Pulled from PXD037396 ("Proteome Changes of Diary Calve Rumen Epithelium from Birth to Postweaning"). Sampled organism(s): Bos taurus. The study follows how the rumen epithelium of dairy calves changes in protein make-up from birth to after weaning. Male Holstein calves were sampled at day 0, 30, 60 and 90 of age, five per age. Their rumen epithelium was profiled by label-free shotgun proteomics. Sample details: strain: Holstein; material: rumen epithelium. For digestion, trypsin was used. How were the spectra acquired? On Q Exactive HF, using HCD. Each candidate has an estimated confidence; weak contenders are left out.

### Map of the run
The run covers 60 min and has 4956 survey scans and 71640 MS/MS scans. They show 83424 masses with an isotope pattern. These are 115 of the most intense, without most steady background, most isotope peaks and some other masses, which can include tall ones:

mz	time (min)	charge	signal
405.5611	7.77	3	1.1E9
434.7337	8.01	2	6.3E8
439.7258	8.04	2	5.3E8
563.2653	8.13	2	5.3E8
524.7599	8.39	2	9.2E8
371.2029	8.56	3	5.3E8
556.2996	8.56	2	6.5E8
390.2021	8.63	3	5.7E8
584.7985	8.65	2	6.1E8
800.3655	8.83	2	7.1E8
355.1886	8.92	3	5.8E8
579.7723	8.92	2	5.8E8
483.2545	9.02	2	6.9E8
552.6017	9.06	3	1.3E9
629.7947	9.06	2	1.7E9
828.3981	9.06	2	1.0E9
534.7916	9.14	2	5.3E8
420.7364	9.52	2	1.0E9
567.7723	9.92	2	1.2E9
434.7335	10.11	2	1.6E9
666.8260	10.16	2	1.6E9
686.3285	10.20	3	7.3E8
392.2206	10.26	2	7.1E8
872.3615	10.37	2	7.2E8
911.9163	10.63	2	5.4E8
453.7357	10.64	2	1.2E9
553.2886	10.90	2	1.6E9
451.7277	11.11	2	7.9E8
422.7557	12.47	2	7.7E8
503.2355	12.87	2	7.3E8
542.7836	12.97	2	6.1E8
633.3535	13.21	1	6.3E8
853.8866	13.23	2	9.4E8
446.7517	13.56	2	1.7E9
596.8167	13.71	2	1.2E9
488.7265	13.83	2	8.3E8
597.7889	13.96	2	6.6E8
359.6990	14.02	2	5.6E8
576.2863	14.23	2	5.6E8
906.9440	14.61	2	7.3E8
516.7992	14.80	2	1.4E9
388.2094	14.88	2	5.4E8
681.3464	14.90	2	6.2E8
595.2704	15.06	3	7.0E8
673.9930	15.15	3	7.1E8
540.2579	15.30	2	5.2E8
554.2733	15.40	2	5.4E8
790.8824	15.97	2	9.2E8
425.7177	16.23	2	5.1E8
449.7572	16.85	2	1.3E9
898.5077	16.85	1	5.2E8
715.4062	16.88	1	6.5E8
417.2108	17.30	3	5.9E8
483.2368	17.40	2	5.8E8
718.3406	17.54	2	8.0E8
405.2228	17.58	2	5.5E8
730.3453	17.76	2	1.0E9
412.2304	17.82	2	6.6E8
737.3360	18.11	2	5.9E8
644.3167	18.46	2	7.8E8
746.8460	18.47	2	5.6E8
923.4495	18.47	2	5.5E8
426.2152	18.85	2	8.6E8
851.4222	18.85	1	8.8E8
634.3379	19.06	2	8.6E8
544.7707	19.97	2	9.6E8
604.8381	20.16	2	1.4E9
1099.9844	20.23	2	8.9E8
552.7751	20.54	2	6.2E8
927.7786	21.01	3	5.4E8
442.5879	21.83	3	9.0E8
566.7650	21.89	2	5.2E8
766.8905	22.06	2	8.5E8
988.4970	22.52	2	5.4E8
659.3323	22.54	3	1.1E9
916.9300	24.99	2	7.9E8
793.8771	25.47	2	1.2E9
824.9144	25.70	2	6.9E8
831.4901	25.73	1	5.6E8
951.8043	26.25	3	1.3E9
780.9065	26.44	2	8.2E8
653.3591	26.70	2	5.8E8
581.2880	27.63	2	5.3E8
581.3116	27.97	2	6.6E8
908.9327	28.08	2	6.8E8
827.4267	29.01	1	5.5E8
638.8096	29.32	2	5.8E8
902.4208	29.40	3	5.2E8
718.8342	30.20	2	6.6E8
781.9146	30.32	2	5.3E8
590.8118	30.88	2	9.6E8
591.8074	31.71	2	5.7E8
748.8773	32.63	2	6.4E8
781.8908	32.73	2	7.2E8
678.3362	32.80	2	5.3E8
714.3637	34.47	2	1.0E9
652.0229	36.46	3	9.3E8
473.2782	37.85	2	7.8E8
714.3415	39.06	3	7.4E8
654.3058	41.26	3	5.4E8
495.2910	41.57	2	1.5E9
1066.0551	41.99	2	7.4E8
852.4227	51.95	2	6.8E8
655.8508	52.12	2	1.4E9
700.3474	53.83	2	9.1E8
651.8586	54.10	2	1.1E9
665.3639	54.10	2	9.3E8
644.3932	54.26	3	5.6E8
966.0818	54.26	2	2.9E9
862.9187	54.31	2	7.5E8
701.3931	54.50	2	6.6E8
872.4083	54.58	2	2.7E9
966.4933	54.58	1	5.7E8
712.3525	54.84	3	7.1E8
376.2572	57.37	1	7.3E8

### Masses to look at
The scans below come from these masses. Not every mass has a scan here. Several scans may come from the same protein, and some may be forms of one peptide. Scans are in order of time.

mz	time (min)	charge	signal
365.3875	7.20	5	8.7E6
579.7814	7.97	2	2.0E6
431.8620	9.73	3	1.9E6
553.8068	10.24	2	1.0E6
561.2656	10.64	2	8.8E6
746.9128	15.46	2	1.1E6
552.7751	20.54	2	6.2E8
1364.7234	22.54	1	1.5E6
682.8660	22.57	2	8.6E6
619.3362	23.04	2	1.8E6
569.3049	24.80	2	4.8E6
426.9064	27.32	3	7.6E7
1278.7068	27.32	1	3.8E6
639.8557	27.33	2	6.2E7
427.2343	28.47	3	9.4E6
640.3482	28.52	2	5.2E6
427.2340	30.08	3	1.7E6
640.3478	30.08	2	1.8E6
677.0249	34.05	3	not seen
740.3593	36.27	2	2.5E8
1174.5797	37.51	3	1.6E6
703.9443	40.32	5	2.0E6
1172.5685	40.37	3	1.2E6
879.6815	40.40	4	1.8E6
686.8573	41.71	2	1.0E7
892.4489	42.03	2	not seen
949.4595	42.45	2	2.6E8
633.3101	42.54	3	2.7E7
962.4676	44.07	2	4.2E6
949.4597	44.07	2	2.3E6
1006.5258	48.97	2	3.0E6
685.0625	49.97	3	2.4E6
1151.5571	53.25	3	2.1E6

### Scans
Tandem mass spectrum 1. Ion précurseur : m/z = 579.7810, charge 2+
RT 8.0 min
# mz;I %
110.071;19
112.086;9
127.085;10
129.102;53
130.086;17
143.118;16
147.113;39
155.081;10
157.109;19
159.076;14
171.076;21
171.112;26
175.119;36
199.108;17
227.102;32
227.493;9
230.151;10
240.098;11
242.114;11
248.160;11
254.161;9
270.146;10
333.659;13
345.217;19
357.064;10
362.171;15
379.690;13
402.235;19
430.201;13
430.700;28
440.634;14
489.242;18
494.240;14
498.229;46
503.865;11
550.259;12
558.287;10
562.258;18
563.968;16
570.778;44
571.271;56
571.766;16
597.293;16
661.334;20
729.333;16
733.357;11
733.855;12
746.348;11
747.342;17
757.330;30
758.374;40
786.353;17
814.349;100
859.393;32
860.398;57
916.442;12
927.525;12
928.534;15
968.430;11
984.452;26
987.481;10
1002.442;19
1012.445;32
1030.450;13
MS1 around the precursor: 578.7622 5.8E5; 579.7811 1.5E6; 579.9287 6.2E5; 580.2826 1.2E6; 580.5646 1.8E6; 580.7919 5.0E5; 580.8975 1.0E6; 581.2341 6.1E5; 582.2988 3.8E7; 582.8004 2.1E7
Call: RPEDVC(+57.02)GPTK
Match confidence: firm, 99%
From: Basement membrane-specific heparan sulfate proteoglycan core protein (HSPG2, A0AAA9TDR0)
Ion assignments:
b7: 814.35
p-NH3^2: 571.27
y1-H2O: 129.10
b4: 498.23
p-H2O^2: 570.78
y1: 147.11
b9: 1012.45
b6: 757.33
y9-H2O: 984.45
y6: 661.33
y3: 345.22
y4: 402.24
y5: 562.26
a7: 786.35
y1-NH3: 130.09
b5: 597.29
a6: 729.33
y2: 248.16
y2-H2O: 230.15
Imm-R-NH3: 112.09
b2: 254.16

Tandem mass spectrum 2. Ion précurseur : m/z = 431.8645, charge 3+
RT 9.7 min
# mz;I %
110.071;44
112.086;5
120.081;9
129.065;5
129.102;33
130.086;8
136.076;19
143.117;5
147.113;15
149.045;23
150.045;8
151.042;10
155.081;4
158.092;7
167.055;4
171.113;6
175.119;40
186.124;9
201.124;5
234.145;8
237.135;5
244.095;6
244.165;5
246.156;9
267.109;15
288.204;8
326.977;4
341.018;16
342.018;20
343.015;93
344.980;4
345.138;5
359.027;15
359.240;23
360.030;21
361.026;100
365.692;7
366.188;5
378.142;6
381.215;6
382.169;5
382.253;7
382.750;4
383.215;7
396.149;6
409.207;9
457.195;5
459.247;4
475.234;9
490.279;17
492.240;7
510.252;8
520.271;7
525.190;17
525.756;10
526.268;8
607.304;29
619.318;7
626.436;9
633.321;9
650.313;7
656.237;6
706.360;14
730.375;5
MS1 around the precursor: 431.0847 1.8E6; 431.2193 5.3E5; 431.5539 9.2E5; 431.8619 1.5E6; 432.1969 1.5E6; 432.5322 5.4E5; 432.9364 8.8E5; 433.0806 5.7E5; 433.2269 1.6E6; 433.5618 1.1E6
Call: HEEEMKEFSK
Match confidence: firm, 99%
From: a variant or close relative of KRT15 protein (KRT15, Q17QL7)
Ion assignments:
Imm-H: 110.07
y1-H2O: 129.10
b4: 525.19
y1: 147.11
b2: 267.11
Imm-F: 120.08
y4: 510.25
y2: 234.15
y1-NH3: 130.09
y4-H2O: 492.24
y3: 381.22
b3: 396.15
b5: 656.24
b3-H2O: 378.14
b7^2: 457.20

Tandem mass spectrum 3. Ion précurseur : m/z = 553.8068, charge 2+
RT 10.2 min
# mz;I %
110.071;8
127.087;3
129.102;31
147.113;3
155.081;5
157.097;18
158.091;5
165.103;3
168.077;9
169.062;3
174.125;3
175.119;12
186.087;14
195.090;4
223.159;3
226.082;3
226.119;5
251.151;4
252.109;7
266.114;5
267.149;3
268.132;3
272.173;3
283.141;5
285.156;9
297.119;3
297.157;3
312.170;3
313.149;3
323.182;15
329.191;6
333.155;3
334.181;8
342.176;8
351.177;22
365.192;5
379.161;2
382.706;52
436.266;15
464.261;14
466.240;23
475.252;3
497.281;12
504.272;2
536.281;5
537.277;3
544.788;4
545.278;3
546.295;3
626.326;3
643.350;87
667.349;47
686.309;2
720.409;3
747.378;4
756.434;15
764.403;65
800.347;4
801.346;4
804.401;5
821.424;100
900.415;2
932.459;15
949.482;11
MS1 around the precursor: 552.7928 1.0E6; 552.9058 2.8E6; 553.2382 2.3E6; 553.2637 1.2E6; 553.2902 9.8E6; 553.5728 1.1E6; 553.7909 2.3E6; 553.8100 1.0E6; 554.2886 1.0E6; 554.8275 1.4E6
Call: VGGHLPAGATAR
Match confidence: firm, 99%
From: Basement membrane-specific heparan sulfate proteoglycan core protein (HSPG2, A0AAA9TDR0)
Ion assignments:
y7: 643.35
a2: 129.10
b4: 351.18
b2: 157.10
a5: 436.27
a4: 323.18
y8: 756.43
b5: 464.26
y1: 175.12
Imm-H: 110.07
int GGH: 252.11
y3-H2O: 329.19
int PAG: 226.12
int GGHL: 365.19
y1-NH3: 158.09
int PAGA: 297.16
y7-NH3: 626.33
y6: 546.30
y11^2: 504.27

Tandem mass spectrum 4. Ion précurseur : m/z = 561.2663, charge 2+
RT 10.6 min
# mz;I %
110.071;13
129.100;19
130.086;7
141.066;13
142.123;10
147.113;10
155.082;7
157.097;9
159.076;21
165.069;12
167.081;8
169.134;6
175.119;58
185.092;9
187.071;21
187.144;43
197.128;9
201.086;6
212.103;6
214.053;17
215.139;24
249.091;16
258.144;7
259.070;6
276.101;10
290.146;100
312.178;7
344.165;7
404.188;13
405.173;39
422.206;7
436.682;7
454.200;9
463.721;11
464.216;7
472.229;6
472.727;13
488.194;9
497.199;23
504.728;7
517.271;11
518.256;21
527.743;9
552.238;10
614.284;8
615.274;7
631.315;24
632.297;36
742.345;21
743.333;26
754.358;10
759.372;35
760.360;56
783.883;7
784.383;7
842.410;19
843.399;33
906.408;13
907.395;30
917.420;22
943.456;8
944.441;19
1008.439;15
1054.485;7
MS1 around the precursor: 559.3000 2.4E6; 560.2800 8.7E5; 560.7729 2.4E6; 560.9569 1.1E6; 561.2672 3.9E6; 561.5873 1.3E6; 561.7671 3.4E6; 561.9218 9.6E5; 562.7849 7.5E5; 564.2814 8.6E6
Call: LTM(+15.99)QNLN(+0.98)DR
Match confidence: tentative, 50%
Other possibilities: ITM(+15.99)QNLN(+0.98)DR [tentative, 50%]
From: KRT15 protein (KRT15, Q17QL7) (or a close relative)
Ion assignments (first sequence):
y2: 290.15
y1: 175.12
y6: 760.36
a2: 187.14
y3: 405.17
y5: 632.30
y7-CH4SO: 843.40
y7: 907.40
y6-NH3: 743.33
b2: 215.14
y6-H2O: 742.35
y4: 518.26
y8-CH4SO: 944.44
int TM(+15.99): 249.09
y8: 1008.44
y8-CH4SO^2: 472.73
int M(+15.99)Q: 276.10
b2-H2O: 197.13
y7^2: 454.20
y5-H2O: 614.28
b3-H2O: 344.17
y8^2: 504.73
y5-NH3: 615.27

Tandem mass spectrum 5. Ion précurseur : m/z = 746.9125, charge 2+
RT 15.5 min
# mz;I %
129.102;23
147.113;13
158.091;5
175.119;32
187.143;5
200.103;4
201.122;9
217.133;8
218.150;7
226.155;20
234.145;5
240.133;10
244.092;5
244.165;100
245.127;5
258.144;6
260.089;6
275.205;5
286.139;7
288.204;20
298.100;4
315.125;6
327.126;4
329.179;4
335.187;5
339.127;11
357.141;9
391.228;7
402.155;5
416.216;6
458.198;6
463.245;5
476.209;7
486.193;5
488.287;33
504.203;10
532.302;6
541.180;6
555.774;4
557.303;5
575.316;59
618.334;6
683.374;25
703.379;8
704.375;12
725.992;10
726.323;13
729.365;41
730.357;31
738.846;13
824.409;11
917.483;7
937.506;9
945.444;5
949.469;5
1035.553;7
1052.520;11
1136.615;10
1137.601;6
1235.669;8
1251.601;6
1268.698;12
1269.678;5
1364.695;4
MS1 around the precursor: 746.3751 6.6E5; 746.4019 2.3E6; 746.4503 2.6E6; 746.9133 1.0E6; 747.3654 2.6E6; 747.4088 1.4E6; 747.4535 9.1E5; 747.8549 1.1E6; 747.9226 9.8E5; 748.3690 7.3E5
Call: KEVTSSTALIQTSK
Match confidence: good, 90%
From: a variant or close relative of KRT15 protein (KRT15, Q17QL7)
Ion assignments:
y1-H2O: 129.10
y1: 147.11
y11: 1136.62
b2-H2O: 240.13
y12: 1235.67
b9: 917.48
y10: 1035.55
y12^2: 618.33
b2: 258.14
y3: 335.19
y4: 463.25
y2: 234.15
y13: 1364.70

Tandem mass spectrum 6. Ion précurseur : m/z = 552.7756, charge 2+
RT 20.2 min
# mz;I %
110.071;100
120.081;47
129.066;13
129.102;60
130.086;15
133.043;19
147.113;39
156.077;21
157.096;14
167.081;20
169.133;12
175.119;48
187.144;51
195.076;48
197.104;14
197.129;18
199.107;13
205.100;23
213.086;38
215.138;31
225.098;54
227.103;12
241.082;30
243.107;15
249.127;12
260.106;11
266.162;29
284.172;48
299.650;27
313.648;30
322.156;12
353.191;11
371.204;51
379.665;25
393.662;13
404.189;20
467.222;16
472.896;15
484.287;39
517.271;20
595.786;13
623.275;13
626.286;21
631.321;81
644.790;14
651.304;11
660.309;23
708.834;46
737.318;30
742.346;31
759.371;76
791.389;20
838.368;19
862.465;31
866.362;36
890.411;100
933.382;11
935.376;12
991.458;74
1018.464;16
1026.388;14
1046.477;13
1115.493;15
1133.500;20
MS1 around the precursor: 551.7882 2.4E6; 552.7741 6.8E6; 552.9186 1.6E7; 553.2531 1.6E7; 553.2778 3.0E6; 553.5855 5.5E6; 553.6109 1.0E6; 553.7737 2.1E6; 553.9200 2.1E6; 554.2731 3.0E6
Call: LTMQNLNDR
Match confidence: tentative, 50%
Other possibilities: ITMQNLNDR [tentative, 50%]
From: KRT15 protein (KRT15, Q17QL7) (or a close relative)
Ion assignments (first sequence):
y7: 890.41
y6: 759.37
y8: 991.46
a2: 187.14
y1: 175.12
b2: 215.14
y6-NH3: 742.35
y4: 517.27
y3: 404.19
b2-H2O: 197.13

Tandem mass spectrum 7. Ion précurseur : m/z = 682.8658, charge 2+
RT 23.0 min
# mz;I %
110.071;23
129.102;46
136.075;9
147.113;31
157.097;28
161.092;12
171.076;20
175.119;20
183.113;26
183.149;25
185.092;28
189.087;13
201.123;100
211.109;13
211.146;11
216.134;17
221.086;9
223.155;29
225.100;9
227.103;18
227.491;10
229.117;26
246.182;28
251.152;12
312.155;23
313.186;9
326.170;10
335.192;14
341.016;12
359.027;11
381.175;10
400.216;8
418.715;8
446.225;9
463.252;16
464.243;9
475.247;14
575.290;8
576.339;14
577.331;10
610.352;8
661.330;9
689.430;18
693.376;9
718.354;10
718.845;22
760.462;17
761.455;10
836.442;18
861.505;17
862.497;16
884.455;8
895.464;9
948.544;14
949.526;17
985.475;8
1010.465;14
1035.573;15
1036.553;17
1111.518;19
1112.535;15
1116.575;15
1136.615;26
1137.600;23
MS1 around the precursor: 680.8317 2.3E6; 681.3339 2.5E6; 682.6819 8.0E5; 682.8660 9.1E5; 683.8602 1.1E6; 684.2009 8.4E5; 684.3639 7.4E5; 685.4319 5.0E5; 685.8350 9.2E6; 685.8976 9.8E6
Compared with scan 5, this peptide measures about 128.09 Da lighter. The peaks in common include scan 5's y1, y3, y4, y10 and y11.
Call: EVTSSTALIQTSK
Match confidence: firm, 99%
From: a variant or close relative of KRT15 protein (KRT15, Q17QL7)
Ion assignments:
a2: 201.12
y1-H2O: 129.10
y1: 147.11
b2: 229.12
y11: 1136.62
b3-H2O: 312.16
y6: 689.43
y8: 861.51
y7: 760.46
y2-H2O: 216.13
y4: 463.25
y10: 1035.57
y9: 948.54
y3: 335.19
y5: 576.34
b2-H2O: 211.11
y4-NH3: 446.23
b9-H2O: 884.46

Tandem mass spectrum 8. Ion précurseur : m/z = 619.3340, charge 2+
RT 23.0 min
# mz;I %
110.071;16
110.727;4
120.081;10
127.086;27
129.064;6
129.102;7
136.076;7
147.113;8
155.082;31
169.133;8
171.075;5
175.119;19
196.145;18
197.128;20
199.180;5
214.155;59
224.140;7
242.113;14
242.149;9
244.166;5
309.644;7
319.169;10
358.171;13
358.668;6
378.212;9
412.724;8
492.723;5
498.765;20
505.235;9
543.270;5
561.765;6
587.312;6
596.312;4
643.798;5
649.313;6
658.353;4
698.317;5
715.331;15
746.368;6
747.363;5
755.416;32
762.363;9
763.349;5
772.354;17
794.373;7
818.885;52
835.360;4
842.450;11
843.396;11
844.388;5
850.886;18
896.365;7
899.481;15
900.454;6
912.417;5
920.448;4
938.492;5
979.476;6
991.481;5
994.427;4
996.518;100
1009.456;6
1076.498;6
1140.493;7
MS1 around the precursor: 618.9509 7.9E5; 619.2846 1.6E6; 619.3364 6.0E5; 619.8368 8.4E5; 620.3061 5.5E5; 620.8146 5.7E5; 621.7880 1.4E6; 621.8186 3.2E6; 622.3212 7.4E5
Call: QIPGSPANLANR
Match confidence: firm, 99%
From: Basement membrane-specific heparan sulfate proteoglycan core protein (HSPG2, A0AAA9TDR0)
Ion assignments:
y10: 996.52
a2: 214.16
y7: 755.42
y10^2: 498.77
y1: 175.12
y9: 899.48
int PGS: 242.11
y8: 842.45
b2: 242.15
y7^2: 378.21
y8-H2O^2: 412.72
b2-H2O: 224.14
y6: 658.35

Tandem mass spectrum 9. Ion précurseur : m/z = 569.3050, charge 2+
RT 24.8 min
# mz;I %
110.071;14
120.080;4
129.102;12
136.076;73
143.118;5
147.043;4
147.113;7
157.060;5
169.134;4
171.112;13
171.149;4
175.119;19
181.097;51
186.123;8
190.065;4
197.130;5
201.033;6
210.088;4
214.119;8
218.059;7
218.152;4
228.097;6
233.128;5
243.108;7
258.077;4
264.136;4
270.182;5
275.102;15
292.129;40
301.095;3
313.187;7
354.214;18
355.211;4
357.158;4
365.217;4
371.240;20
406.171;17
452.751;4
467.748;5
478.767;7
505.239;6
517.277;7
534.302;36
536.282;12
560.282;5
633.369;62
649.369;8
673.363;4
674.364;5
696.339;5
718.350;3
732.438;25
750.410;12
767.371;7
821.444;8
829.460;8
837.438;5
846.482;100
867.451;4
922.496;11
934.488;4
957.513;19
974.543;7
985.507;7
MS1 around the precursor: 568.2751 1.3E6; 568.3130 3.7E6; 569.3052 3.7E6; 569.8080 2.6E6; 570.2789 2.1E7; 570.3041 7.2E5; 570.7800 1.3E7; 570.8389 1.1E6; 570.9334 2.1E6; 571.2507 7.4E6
Call: YQNVVYPVR
Match confidence: firm, 99%
From: Basement membrane-specific heparan sulfate proteoglycan core protein (HSPG2, A0AAA9TDR0)
Ion assignments:
y7: 846.48
Imm-Y: 136.08
y5: 633.37
b2: 292.13
y4: 534.30
y6: 732.44
y3: 371.24
y1: 175.12
y8-NH3: 957.51
y3-NH3: 354.21
b3: 406.17
b2-NH3: 275.10
int NV: 214.12
int NV-CO: 186.12
y7-NH3: 829.46
b6: 767.37
y4-NH3: 517.28
int NVV: 313.19
int QN: 243.11
y8: 974.54
b4: 505.24
int PV: 197.13
a2: 264.14
int PV-CO: 169.13
Another precursor seems to contribute: GC(+57.02)TATLGNFAK/2 at m/z 570.28, with y1 147.11, b2 218.06, y2 218.15, y3 365.22, y5 536.28, y6 649.37, y7 750.41, y8 821.44, y9 922.50

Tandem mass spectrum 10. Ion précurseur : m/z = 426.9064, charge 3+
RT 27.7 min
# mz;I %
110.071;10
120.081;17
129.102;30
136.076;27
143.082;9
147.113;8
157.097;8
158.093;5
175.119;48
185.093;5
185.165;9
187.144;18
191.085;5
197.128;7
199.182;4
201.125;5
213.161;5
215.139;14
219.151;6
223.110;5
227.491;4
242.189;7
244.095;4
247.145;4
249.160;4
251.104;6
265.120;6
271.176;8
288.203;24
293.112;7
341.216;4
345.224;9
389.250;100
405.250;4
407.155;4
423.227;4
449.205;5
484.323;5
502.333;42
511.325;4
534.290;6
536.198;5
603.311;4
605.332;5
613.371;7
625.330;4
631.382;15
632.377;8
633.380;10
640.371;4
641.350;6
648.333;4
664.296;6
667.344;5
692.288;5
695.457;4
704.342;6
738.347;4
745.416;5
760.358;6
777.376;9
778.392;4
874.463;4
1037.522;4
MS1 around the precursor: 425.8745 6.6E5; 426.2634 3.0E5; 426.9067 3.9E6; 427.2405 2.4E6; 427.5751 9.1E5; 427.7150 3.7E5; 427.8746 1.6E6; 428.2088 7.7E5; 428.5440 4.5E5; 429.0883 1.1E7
Call: LKYENELTLR
Match confidence: firm, 98%
From: a variant or close relative of KRT15 protein (KRT15, Q17QL7)
Ion assignments:
y3: 389.25
y1: 175.12
y4: 502.33
Imm-Y: 136.08
y2: 288.20
int LT-CO: 187.14
y5: 631.38
int LT: 215.14
b6: 777.38
y2-NH3: 271.18
y5-H2O: 613.37
int LT-H2O: 197.13
int YE: 293.11
b2: 242.19
int YE-CO: 265.12
b4: 534.29
b6-NH3: 760.36
y6: 745.42
int YENE: 536.20
y1-NH3: 158.09
y4-H2O: 484.32
int YEN: 407.16
int EN: 244.10
b5: 648.33
b3: 405.25
y7: 874.46
y8: 1037.52

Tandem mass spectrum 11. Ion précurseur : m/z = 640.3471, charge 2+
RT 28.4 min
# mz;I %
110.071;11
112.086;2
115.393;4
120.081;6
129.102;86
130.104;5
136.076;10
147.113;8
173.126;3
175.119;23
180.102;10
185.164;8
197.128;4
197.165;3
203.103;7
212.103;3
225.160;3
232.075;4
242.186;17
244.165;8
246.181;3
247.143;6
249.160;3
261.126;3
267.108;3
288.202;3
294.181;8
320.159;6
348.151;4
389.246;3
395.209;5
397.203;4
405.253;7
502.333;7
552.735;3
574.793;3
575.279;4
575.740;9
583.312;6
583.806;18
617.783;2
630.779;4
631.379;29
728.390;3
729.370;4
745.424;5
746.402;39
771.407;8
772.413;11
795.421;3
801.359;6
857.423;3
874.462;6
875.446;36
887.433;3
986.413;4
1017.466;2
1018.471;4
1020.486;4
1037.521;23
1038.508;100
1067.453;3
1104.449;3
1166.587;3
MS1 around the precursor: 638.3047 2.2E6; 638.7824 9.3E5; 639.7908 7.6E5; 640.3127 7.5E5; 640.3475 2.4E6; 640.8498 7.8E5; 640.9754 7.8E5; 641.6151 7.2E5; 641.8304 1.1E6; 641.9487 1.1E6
Compared with scan 10, this peptide measures about 0.98 Da heavier. The peaks in common include that scan's b2, b3, y1, y2, y3, y4 and y5. Moved by the same mass: that scan's y6 to 746.40, y7 to 875.45, y8 to 1038.51.
Call: LKYEN(+0.98)ELTLR
Match confidence: firm, 99%
From: a variant or close relative of KRT15 protein (KRT15, Q17QL7)
Ion assignments:
y8: 1038.51
y6: 746.40
y7: 875.45
y5: 631.38
y1: 175.12
y9^2: 583.81
b2: 242.19
Imm-Y: 136.08
b3: 405.25
y4: 502.33
y6-NH3: 729.37
y3: 389.25
b2-NH3: 225.16
y2: 288.20
y9-H2O^2: 574.79
y6-H2O: 728.39
Imm-R-NH3: 112.09

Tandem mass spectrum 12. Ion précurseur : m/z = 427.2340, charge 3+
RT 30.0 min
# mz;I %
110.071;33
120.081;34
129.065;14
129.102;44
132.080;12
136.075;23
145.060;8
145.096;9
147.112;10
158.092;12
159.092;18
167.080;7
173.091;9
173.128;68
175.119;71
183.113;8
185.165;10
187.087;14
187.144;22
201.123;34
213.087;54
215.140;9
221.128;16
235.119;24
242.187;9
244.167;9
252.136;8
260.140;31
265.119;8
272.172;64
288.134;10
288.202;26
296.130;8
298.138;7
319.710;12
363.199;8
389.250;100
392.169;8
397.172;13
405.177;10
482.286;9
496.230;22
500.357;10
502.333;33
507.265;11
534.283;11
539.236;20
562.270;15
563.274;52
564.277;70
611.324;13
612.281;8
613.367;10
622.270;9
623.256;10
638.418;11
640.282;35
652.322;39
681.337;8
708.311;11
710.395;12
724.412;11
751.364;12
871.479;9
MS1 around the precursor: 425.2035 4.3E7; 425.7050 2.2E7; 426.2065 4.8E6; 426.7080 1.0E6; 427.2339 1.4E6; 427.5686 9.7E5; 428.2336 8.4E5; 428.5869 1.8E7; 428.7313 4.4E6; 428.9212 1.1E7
The same neutral mass as scan 11, in a different charge state, but 2 min later. Recurring here: scan 11's b2, y1, y2, y3 and y4.
Call: LKYEN(+0.98)ELTLR
Match confidence: good, 95%
From: a variant or close relative of KRT15 protein (KRT15, Q17QL7)
Ion assignments:
y3: 389.25
y1: 175.12
y4: 502.33
y2: 288.20
Imm-Y: 136.08
y1-NH3: 158.09
y5-H2O: 613.37
b2: 242.19

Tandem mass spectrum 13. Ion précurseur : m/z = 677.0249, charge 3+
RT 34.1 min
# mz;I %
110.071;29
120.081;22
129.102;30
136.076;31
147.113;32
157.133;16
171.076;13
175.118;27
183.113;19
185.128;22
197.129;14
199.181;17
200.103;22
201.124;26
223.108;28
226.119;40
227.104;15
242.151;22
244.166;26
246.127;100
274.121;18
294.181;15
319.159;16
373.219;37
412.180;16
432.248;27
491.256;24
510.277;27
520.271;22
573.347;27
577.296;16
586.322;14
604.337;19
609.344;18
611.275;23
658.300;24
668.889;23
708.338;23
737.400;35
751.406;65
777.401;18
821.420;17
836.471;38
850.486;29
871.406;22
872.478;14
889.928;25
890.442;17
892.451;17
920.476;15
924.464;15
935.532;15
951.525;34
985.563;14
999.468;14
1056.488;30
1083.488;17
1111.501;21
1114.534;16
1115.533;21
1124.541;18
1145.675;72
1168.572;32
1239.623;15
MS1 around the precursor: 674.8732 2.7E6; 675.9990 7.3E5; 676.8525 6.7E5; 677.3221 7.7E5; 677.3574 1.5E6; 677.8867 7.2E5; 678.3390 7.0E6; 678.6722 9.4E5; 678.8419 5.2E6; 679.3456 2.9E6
Call: C(+57.02)LPQADQAPLVVQVHPTR
Match confidence: firm, 99%
From: Basement membrane-specific heparan sulfate proteoglycan core protein (HSPG2, A0AAA9TDR0)
Ion assignments:
a2: 246.13
y10: 1145.68
y7: 836.47
y3: 373.22
y6: 737.40
Imm-H: 110.07
y1: 175.12
y10^2: 573.35
y4: 510.28
int PQADQA: 611.28
y5: 609.34
b2: 274.12
int PQAD: 412.18
y8: 935.53
Another precursor seems to contribute: LAGC(+57.02)TVFITGASR/2 at m/z 676.85, with b2 185.13, b3 242.15, y5 491.26, y6 604.34, y7 751.41, y9 951.53, y11 1168.57

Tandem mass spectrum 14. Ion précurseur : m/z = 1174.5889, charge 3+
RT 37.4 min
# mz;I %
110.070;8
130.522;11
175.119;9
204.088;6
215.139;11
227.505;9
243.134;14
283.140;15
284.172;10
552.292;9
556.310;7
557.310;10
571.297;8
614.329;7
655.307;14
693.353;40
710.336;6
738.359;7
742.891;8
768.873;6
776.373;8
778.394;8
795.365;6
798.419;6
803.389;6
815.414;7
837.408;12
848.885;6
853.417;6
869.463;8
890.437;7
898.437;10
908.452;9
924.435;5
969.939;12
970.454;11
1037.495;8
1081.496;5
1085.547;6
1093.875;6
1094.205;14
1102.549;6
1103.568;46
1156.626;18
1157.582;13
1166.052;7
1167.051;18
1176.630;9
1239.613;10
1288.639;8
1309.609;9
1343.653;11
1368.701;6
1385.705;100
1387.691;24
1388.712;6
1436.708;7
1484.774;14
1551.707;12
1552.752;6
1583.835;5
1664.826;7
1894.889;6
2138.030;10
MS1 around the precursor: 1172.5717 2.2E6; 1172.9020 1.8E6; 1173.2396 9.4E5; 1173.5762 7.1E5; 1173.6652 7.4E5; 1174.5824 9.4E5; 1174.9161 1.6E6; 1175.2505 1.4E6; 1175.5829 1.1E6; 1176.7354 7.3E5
Call: IEPSSSHVAEGQTLDLNC(+57.02)VVPGQPHAQVTWHK
Match confidence: good, 90%
From: Basement membrane-specific heparan sulfate proteoglycan core protein (HSPG2, A0AAA9TDR0)
Ion assignments:
y12: 1385.71
y9: 1103.57
y12^2: 693.35
int PGQ: 283.14
y30^3 iso1: 1094.21
y13: 1484.77
b2: 243.13
b18^2: 969.94
b15: 1551.71
b8: 837.41
a2: 215.14
y2: 284.17
y9^2: 552.29
b9: 908.45
y7: 869.46
b10: 1037.50
y13^2: 742.89
b15^2: 776.37
y4: 571.30
Imm-H: 110.07
y11: 1288.64
b16: 1664.83
b14: 1436.71
b9-H2O: 890.44
y6: 798.42
y30^3: 1093.88
b14-NH3^2: 710.34
y12-NH3: 1368.70
y9-H2O: 1085.55
y14: 1583.84

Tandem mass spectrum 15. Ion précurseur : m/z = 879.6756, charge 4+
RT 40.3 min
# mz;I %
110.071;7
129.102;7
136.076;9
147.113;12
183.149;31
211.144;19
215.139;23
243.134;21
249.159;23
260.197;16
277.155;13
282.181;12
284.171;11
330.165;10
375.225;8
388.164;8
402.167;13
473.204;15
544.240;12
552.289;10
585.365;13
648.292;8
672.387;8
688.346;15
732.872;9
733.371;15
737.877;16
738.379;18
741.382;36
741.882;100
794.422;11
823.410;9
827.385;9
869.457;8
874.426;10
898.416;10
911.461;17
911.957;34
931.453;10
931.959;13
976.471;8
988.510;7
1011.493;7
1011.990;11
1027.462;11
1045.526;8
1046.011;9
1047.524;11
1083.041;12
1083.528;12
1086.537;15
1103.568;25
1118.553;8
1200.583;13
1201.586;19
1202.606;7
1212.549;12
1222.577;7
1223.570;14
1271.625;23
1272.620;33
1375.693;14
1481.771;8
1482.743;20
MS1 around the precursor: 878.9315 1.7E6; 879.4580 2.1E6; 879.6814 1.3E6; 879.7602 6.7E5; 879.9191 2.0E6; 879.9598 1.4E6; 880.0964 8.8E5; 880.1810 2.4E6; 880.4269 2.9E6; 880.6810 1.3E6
Call: IESSSSHVAEGQTLDLNC(+57.02)LVSGQPHAQVTWHK
Match confidence: firm, 99%
From: Basement membrane-specific heparan sulfate proteoglycan core protein (HSPG2, A0AAA9TDR0)
Ion assignments:
y11-NH3 iso1: 1272.62
y9: 1103.57
y11-NH3: 1271.63
a2: 215.14
b2: 243.13
y13^2 iso1: 738.38
y13^2: 737.88
y9-NH3: 1086.54
y12^2: 688.35
y12: 1375.69
y16^2 iso1: 931.96
b12: 1212.55
y1: 147.11
y14^2: 794.42
y2: 284.17
b10: 1027.46
b9: 898.42
y15^2: 874.43
y9^2: 552.29
y16^2: 931.45
b3: 330.17
b8: 827.39
y18^2: 1045.53
b13-H2O^2: 648.29
y7: 869.46
int LNC(+57.02): 388.16
y1-H2O: 129.10
Imm-H: 110.07
y8-H2O: 988.51

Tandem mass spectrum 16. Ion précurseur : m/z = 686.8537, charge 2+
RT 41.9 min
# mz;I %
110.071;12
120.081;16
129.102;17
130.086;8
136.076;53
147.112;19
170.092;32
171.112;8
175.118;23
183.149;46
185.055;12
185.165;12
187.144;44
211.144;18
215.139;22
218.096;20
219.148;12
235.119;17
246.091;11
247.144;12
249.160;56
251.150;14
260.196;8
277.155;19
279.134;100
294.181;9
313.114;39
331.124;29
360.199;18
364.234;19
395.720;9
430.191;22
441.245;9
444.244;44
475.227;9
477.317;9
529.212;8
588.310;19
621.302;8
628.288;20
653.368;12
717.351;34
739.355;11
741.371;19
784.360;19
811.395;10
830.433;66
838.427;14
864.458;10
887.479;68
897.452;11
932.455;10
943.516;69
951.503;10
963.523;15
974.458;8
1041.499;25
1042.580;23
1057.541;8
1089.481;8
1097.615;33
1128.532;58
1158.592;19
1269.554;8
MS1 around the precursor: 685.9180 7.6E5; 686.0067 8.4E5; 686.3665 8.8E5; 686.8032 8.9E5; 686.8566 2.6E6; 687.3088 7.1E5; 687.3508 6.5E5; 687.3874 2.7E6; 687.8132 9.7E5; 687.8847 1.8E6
Call: N(+0.98)SQVILEIDNAR
Match confidence: good, 95%
From: KRT15 protein (KRT15, Q17QL7)
Ion assignments:
y8: 943.52
y7: 830.43
b3-H2O: 313.11
y6: 717.35
b3: 331.12
y9: 1042.58
y1: 175.12
b4: 430.19
y5: 588.31
y3: 360.20
b2-H2O: 185.06
y4: 475.23

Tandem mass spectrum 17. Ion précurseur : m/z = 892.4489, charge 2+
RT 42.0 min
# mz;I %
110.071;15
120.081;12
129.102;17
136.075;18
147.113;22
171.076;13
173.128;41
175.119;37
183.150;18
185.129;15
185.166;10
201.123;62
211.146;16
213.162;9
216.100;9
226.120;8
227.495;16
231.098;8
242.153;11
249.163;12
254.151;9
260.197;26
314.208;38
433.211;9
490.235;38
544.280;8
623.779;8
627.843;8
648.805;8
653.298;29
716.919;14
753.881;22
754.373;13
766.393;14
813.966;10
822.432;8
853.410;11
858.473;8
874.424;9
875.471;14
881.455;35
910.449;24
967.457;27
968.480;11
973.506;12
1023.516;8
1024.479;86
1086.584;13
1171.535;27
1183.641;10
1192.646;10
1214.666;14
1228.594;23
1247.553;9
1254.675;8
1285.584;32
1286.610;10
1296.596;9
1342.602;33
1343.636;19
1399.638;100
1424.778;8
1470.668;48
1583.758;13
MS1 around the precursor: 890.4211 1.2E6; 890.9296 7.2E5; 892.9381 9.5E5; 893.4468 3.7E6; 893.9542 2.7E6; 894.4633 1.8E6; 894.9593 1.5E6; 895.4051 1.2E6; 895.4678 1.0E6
Call: SLLAGGGGFGGGSLYGGGGSR
Match confidence: good, 90%
From: KRT15 protein (KRT15, Q17QL7)
Ion assignments:
y17: 1399.64
y12: 1024.48
b2: 201.12
y18: 1470.67
a2: 173.13
y6: 490.24
b3: 314.21
y1: 175.12
y16: 1342.60
y15: 1285.58
y7: 653.30
y11: 967.46
y13: 1171.54
y10: 910.45
y14: 1228.59
Imm-Y: 136.08
int LA: 185.13
y8: 766.39
y19: 1583.76
Imm-F: 120.08
y9: 853.41
y5: 433.21

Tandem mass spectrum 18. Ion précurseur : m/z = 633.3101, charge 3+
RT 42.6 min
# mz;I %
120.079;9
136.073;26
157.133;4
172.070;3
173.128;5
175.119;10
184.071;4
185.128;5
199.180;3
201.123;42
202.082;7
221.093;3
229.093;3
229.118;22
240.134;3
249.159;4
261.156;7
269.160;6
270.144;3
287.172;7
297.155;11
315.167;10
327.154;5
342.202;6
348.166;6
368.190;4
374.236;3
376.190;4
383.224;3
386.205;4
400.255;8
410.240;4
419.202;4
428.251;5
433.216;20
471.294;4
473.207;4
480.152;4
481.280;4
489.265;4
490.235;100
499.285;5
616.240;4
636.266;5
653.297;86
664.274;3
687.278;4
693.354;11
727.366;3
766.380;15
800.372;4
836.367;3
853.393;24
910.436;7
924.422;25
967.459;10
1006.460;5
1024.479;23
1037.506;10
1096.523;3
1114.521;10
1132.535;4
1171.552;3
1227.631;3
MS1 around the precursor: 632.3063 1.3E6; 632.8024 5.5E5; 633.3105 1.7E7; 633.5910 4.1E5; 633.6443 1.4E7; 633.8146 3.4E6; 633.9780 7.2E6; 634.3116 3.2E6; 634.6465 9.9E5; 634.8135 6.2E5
Against scan 17, this peptide measures about 114.03 Da heavier. Recurring here: scan 17's y5, y6, y7, y8, y10, y11, y12 and y13.
Call: GGSLLAGGGGFGGGSLYGGGGSR
Match confidence: firm, 99%
From: KRT15 protein (KRT15, Q17QL7)
Ion assignments:
y6: 490.24
y7: 653.30
int SL: 201.12
Imm-Y: 136.07
y12: 1024.48
y5: 433.22
y8: 766.38
b4-H2O: 297.16
y1: 175.12
b4: 315.17
y11: 967.46
b15-H2O: 1114.52
Imm-F: 120.08
a5: 400.26
a4: 287.17
y10: 910.44
b3: 202.08
y7^2: 327.15
b5: 428.25
y12-H2O: 1006.46
int LA: 185.13
b6: 499.29
int SL-CO: 173.13
y7-NH3: 636.27
b15: 1132.54
b6-H2O: 481.28
a6: 471.29
b3-H2O: 184.07
y6-NH3: 473.21
int LA-CO: 157.13
b5-H2O: 410.24
y4: 376.19
int YG: 221.09
int GGGG: 229.09
y13: 1171.55
int GGG: 172.07
b10: 727.37

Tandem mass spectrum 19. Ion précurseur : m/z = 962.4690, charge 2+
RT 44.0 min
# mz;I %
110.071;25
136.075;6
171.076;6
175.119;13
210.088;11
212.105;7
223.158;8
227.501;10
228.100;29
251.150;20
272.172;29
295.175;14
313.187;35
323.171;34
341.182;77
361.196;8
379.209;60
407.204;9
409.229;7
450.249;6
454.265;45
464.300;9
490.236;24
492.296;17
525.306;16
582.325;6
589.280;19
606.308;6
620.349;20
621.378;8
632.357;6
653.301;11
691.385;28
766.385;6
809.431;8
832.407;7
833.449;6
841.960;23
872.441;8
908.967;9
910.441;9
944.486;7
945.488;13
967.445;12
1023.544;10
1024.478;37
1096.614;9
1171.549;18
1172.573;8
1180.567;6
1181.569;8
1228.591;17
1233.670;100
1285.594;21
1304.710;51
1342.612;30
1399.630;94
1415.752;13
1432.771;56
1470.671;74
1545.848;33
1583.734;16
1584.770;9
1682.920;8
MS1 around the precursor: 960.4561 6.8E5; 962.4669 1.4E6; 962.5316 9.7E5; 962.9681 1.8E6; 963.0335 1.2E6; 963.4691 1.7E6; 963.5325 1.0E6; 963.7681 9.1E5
Compared with scan 18, the neutral mass is about 26.01 Da heavier. The peaks in common include that scan's y1, y6, y7, y8, y10, y12 and y13. Shifted by that mass: scan 18's b3 to 228.10, b4 to 341.18, b5 to 454.27, b6 to 525.31.
Call: (+26.02)-GGSLLAGGGGFGGGSLYGGGGSR
Match confidence: good, 90%
From: KRT15 protein (KRT15, Q17QL7)
Ion assignments:
y17: 1399.63
b4: 341.18
y18: 1470.67
b5: 454.27
y12: 1024.48
a4: 313.19
b4-H2O: 323.17
y16: 1342.61
b3: 228.10
y6: 490.24
y15: 1285.59
y13: 1171.55
b6: 525.31
y1: 175.12
b3-H2O: 210.09
y7: 653.30
y10: 910.44
y8: 766.39
Imm-Y: 136.08
b7: 582.33

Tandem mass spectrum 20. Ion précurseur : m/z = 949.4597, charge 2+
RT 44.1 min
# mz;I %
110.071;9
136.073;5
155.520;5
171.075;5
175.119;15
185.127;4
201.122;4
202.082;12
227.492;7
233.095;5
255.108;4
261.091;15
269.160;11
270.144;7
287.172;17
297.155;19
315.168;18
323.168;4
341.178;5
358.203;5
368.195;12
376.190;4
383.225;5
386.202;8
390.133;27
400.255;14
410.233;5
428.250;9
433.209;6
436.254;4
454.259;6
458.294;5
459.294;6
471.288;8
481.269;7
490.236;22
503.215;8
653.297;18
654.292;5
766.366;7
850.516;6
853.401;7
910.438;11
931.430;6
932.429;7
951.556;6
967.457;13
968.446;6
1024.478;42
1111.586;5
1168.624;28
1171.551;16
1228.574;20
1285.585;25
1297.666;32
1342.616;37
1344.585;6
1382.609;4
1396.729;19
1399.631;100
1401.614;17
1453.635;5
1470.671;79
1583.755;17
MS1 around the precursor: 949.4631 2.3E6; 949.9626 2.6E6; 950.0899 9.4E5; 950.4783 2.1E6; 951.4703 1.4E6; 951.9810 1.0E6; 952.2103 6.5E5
Same neutral mass as scan 18, at another charge, but 2 min later. The peaks in common include scan 18's y4, y5, y6, y7, y10, y11, y12 and y13.
Call: GGSLLAGGGGFGGGSLYGGGGSR
Match confidence: firm, 99%
From: KRT15 protein (KRT15, Q17QL7)
Ion assignments:
y17: 1399.63
y18: 1470.67
y12: 1024.48
y16: 1342.62
y15: 1285.59
y6: 490.24
y14: 1228.57
b4-H2O: 297.16
y7: 653.30
b4: 315.17
a4: 287.17
y19: 1583.76
y13: 1171.55
y1: 175.12
a5: 400.26
y11: 967.46
b3: 202.08
y10: 910.44
b5: 428.25
b6-H2O: 481.27
y5: 433.21
b5-H2O: 410.23
Imm-Y: 136.07
y18-NH3: 1453.64
int SL: 201.12
y17-NH3: 1382.61
int LA: 185.13
y4: 376.19

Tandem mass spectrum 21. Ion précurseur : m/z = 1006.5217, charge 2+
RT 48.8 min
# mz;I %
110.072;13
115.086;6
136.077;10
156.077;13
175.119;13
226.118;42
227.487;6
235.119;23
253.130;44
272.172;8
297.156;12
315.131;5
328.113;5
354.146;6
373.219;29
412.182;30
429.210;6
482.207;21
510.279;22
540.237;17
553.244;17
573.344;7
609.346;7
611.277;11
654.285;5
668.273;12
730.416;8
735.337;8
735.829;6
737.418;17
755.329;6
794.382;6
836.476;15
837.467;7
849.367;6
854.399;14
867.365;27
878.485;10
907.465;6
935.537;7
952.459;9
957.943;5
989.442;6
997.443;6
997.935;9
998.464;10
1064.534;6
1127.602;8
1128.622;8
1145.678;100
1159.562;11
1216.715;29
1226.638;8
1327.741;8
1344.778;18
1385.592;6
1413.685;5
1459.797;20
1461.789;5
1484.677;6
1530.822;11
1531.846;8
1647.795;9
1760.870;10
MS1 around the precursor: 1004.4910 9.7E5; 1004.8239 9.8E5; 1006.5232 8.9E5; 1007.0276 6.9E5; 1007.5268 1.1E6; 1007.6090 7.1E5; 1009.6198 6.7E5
Compared with scan 13, the neutral mass is about 17.02 Da lighter. The peaks in common include that scan's y1, y3, y4, y5, y7, y8, y10 and y10^2.
Call: C(+39.99)LPQADQAPLVVQVHPTR
Match confidence: fair, 75%
From: Basement membrane-specific heparan sulfate proteoglycan core protein (HSPG2, A0AAA9TDR0), if the peptide is right
Ion assignments:
y10: 1145.68
int PQ: 226.12
int PQAD: 412.18
y3: 373.22
y11: 1216.72
b8: 867.37
int HP: 235.12
y4: 510.28
b4: 482.21
y13: 1459.80
y12: 1344.78
int PQADQ: 540.24
b5: 553.24
y7: 836.48
Imm-H: 110.07
y1: 175.12
int PQA: 297.16
b6: 668.27
b11-NH3: 1159.56
y14: 1530.82
int PQADQA: 611.28
y16^2: 878.49
y12-NH3: 1327.74
y5: 609.35
y10^2: 573.34
y8: 935.54
b3: 354.15
b8-H2O: 849.37
int QAD: 315.13

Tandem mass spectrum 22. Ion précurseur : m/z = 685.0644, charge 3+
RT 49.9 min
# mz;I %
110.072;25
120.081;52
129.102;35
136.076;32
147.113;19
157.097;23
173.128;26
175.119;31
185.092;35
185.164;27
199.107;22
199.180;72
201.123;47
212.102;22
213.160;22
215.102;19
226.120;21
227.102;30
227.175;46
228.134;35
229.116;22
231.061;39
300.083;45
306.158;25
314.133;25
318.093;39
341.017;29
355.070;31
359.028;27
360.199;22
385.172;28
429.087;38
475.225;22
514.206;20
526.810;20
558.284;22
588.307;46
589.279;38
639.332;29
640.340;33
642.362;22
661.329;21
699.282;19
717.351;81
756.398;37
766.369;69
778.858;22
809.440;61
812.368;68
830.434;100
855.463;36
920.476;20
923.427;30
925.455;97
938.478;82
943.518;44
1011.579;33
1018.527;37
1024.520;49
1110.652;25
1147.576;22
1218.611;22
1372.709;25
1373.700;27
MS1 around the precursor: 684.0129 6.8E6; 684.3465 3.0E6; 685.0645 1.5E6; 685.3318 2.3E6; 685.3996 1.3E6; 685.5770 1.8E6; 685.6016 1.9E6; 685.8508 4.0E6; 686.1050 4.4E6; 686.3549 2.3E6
Against scan 16, this peptide measures about 680.48 Da heavier. Shared peaks include scan 16's y1, y3, y4, y5, y6, y7 and y8. Shifted by that mass: that scan's b3 to 1011.58 (b10 here), b4 to 1110.65 (b11 here).
Call: ILAAAIKN(+0.98)SQVILEIDNAR
Match confidence: fair, 75%
Other possibilities: ILAAAIKNSQ(+0.98)VILEIDNAR [speculative, 20%]
From: KRT15 protein (KRT15, Q17QL7)
Ion assignments (first sequence):
y7: 830.43
y6: 717.35
a2: 199.18
b2: 227.18
y5: 588.31
y8: 943.52
b10: 1011.58
y1: 175.12
y12: 1372.71
b11: 1110.65
y4: 475.23
y3: 360.20

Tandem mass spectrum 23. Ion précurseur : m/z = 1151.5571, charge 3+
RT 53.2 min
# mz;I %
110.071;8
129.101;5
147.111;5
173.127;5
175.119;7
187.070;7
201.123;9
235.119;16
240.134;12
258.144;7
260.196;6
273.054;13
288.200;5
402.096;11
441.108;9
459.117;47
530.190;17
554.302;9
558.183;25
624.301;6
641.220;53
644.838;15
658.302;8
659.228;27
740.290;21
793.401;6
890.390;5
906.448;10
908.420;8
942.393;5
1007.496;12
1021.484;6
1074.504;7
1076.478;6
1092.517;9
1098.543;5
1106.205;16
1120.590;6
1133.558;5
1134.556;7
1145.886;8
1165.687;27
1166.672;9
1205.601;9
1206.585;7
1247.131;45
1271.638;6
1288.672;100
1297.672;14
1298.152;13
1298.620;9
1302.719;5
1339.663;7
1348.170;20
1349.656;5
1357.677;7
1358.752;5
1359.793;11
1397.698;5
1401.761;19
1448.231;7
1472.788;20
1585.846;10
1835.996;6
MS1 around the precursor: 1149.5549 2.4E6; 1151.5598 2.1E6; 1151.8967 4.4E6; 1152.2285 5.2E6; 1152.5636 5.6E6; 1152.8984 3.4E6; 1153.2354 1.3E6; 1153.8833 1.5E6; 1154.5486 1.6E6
Call: C(+39.99)EEGVTVTTPSLSGTDSYLALPALTNTHHELR
Match confidence: fair, 75%
From: Basement membrane-specific heparan sulfate proteoglycan core protein (HSPG2, A0AAA9TDR0), if the peptide is right
Ion assignments:
y11: 1288.67
b6-H2O: 641.22
b4: 459.12
y23^2: 1247.13
b6: 659.23
b5: 558.18
b7-H2O: 740.29
y13: 1472.79
y25^2: 1348.17
y12: 1401.76
a5: 530.19
y11^2: 644.84
y24^2: 1297.67
b2: 273.05
int GVT-H2O: 240.13
y8: 1007.50
b3: 402.10
y14: 1585.85
y7: 906.45
y4: 554.30
b4-H2O: 441.11
int VT: 201.12
p-NH3^3: 1145.89
Imm-H: 110.07
y27^2: 1448.23
y1: 175.12
int GVT: 258.14
y25-NH3^2: 1339.66
int EG: 187.07
y9: 1120.59
y16: 1836.00
y11-NH3: 1271.64
y20^2: 1098.54
y2: 288.20
y26^2: 1397.70
b9-H2O: 942.39
int VT-CO: 173.13

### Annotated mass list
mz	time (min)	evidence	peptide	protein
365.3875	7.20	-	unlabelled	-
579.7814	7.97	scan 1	RPEDVC(+57.02)GPTK	HSPG2
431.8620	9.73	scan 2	HEEEMKEFSK	a variant or close relative of KRT15
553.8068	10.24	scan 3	VGGHLPAGATAR	HSPG2
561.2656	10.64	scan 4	LTM(+15.99)QNLN(+0.98)DR (I or L uncertain)	KRT15 (or a close relative)
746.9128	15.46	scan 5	KEVTSSTALIQTSK	a variant or close relative of KRT15
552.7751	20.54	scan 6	LTMQNLNDR (I or L uncertain)	KRT15 (or a close relative)
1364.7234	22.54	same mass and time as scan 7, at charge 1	EVTSSTALIQTSK	a variant or close relative of KRT15
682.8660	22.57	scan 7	EVTSSTALIQTSK	a variant or close relative of KRT15
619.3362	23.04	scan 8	QIPGSPANLANR	HSPG2
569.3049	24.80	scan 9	YQNVVYPVR	HSPG2
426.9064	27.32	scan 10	LKYENELTLR	a variant or close relative of KRT15
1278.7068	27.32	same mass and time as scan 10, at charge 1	LKYENELTLR	a variant or close relative of KRT15
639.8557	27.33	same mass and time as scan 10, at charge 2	LKYENELTLR	a variant or close relative of KRT15
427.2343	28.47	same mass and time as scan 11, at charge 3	LKYEN(+0.98)ELTLR	a variant or close relative of KRT15
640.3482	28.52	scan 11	LKYEN(+0.98)ELTLR	a variant or close relative of KRT15
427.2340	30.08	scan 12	LKYEN(+0.98)ELTLR	a variant or close relative of KRT15
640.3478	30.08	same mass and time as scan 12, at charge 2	LKYEN(+0.98)ELTLR	a variant or close relative of KRT15
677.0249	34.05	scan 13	C(+57.02)LPQADQAPLVVQVHPTR	HSPG2
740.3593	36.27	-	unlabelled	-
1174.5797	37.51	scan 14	IEPSSSHVAEGQTLDLNC(+57.02)VVPGQPHAQVTWHK	HSPG2
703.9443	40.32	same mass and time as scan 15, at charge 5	IESSSSHVAEGQTLDLNC(+57.02)LVSGQPHAQVTWHK	HSPG2
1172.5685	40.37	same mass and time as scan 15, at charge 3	IESSSSHVAEGQTLDLNC(+57.02)LVSGQPHAQVTWHK	HSPG2
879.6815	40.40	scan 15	IESSSSHVAEGQTLDLNC(+57.02)LVSGQPHAQVTWHK	HSPG2
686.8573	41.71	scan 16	N(+0.98)SQVILEIDNAR	KRT15
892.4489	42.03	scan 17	SLLAGGGGFGGGSLYGGGGSR	KRT15
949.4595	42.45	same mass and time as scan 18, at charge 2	GGSLLAGGGGFGGGSLYGGGGSR	KRT15
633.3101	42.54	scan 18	GGSLLAGGGGFGGGSLYGGGGSR	KRT15
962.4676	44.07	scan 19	(+26.02)-GGSLLAGGGGFGGGSLYGGGGSR	KRT15
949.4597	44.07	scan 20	GGSLLAGGGGFGGGSLYGGGGSR	KRT15
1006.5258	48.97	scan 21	C(+39.99)LPQADQAPLVVQVHPTR (uncertain)	HSPG2, if the peptide is right
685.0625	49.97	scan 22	ILAAAIKN(+0.98)SQVILEIDNAR (site uncertain)	KRT15
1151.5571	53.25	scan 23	C(+39.99)EEGVTVTTPSLSGTDSYLALPALTNTHHELR (uncertain)	HSPG2, if the peptide is right

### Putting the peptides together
- Scans 1, 3, 8, 9, 13, 14 and 15: 7 peptides of Basement membrane-specific heparan sulfate proteoglycan core protein (HSPG2, A0AAA9TDR0). These scans cover residues 364-373, 1670-1687, 2356-2387, 2452-2483, 2540-2548, 3345-3356 and 3718-3729 of its 4401 residues. Scans 21 and 23 may belong here too.
- Scans 2, 4, 5, 6, 7, 10, 11, 12, 16, 17, 18, 19, 20 and 22: 9 peptides of KRT15 protein (KRT15, Q17QL7) or of its close relatives.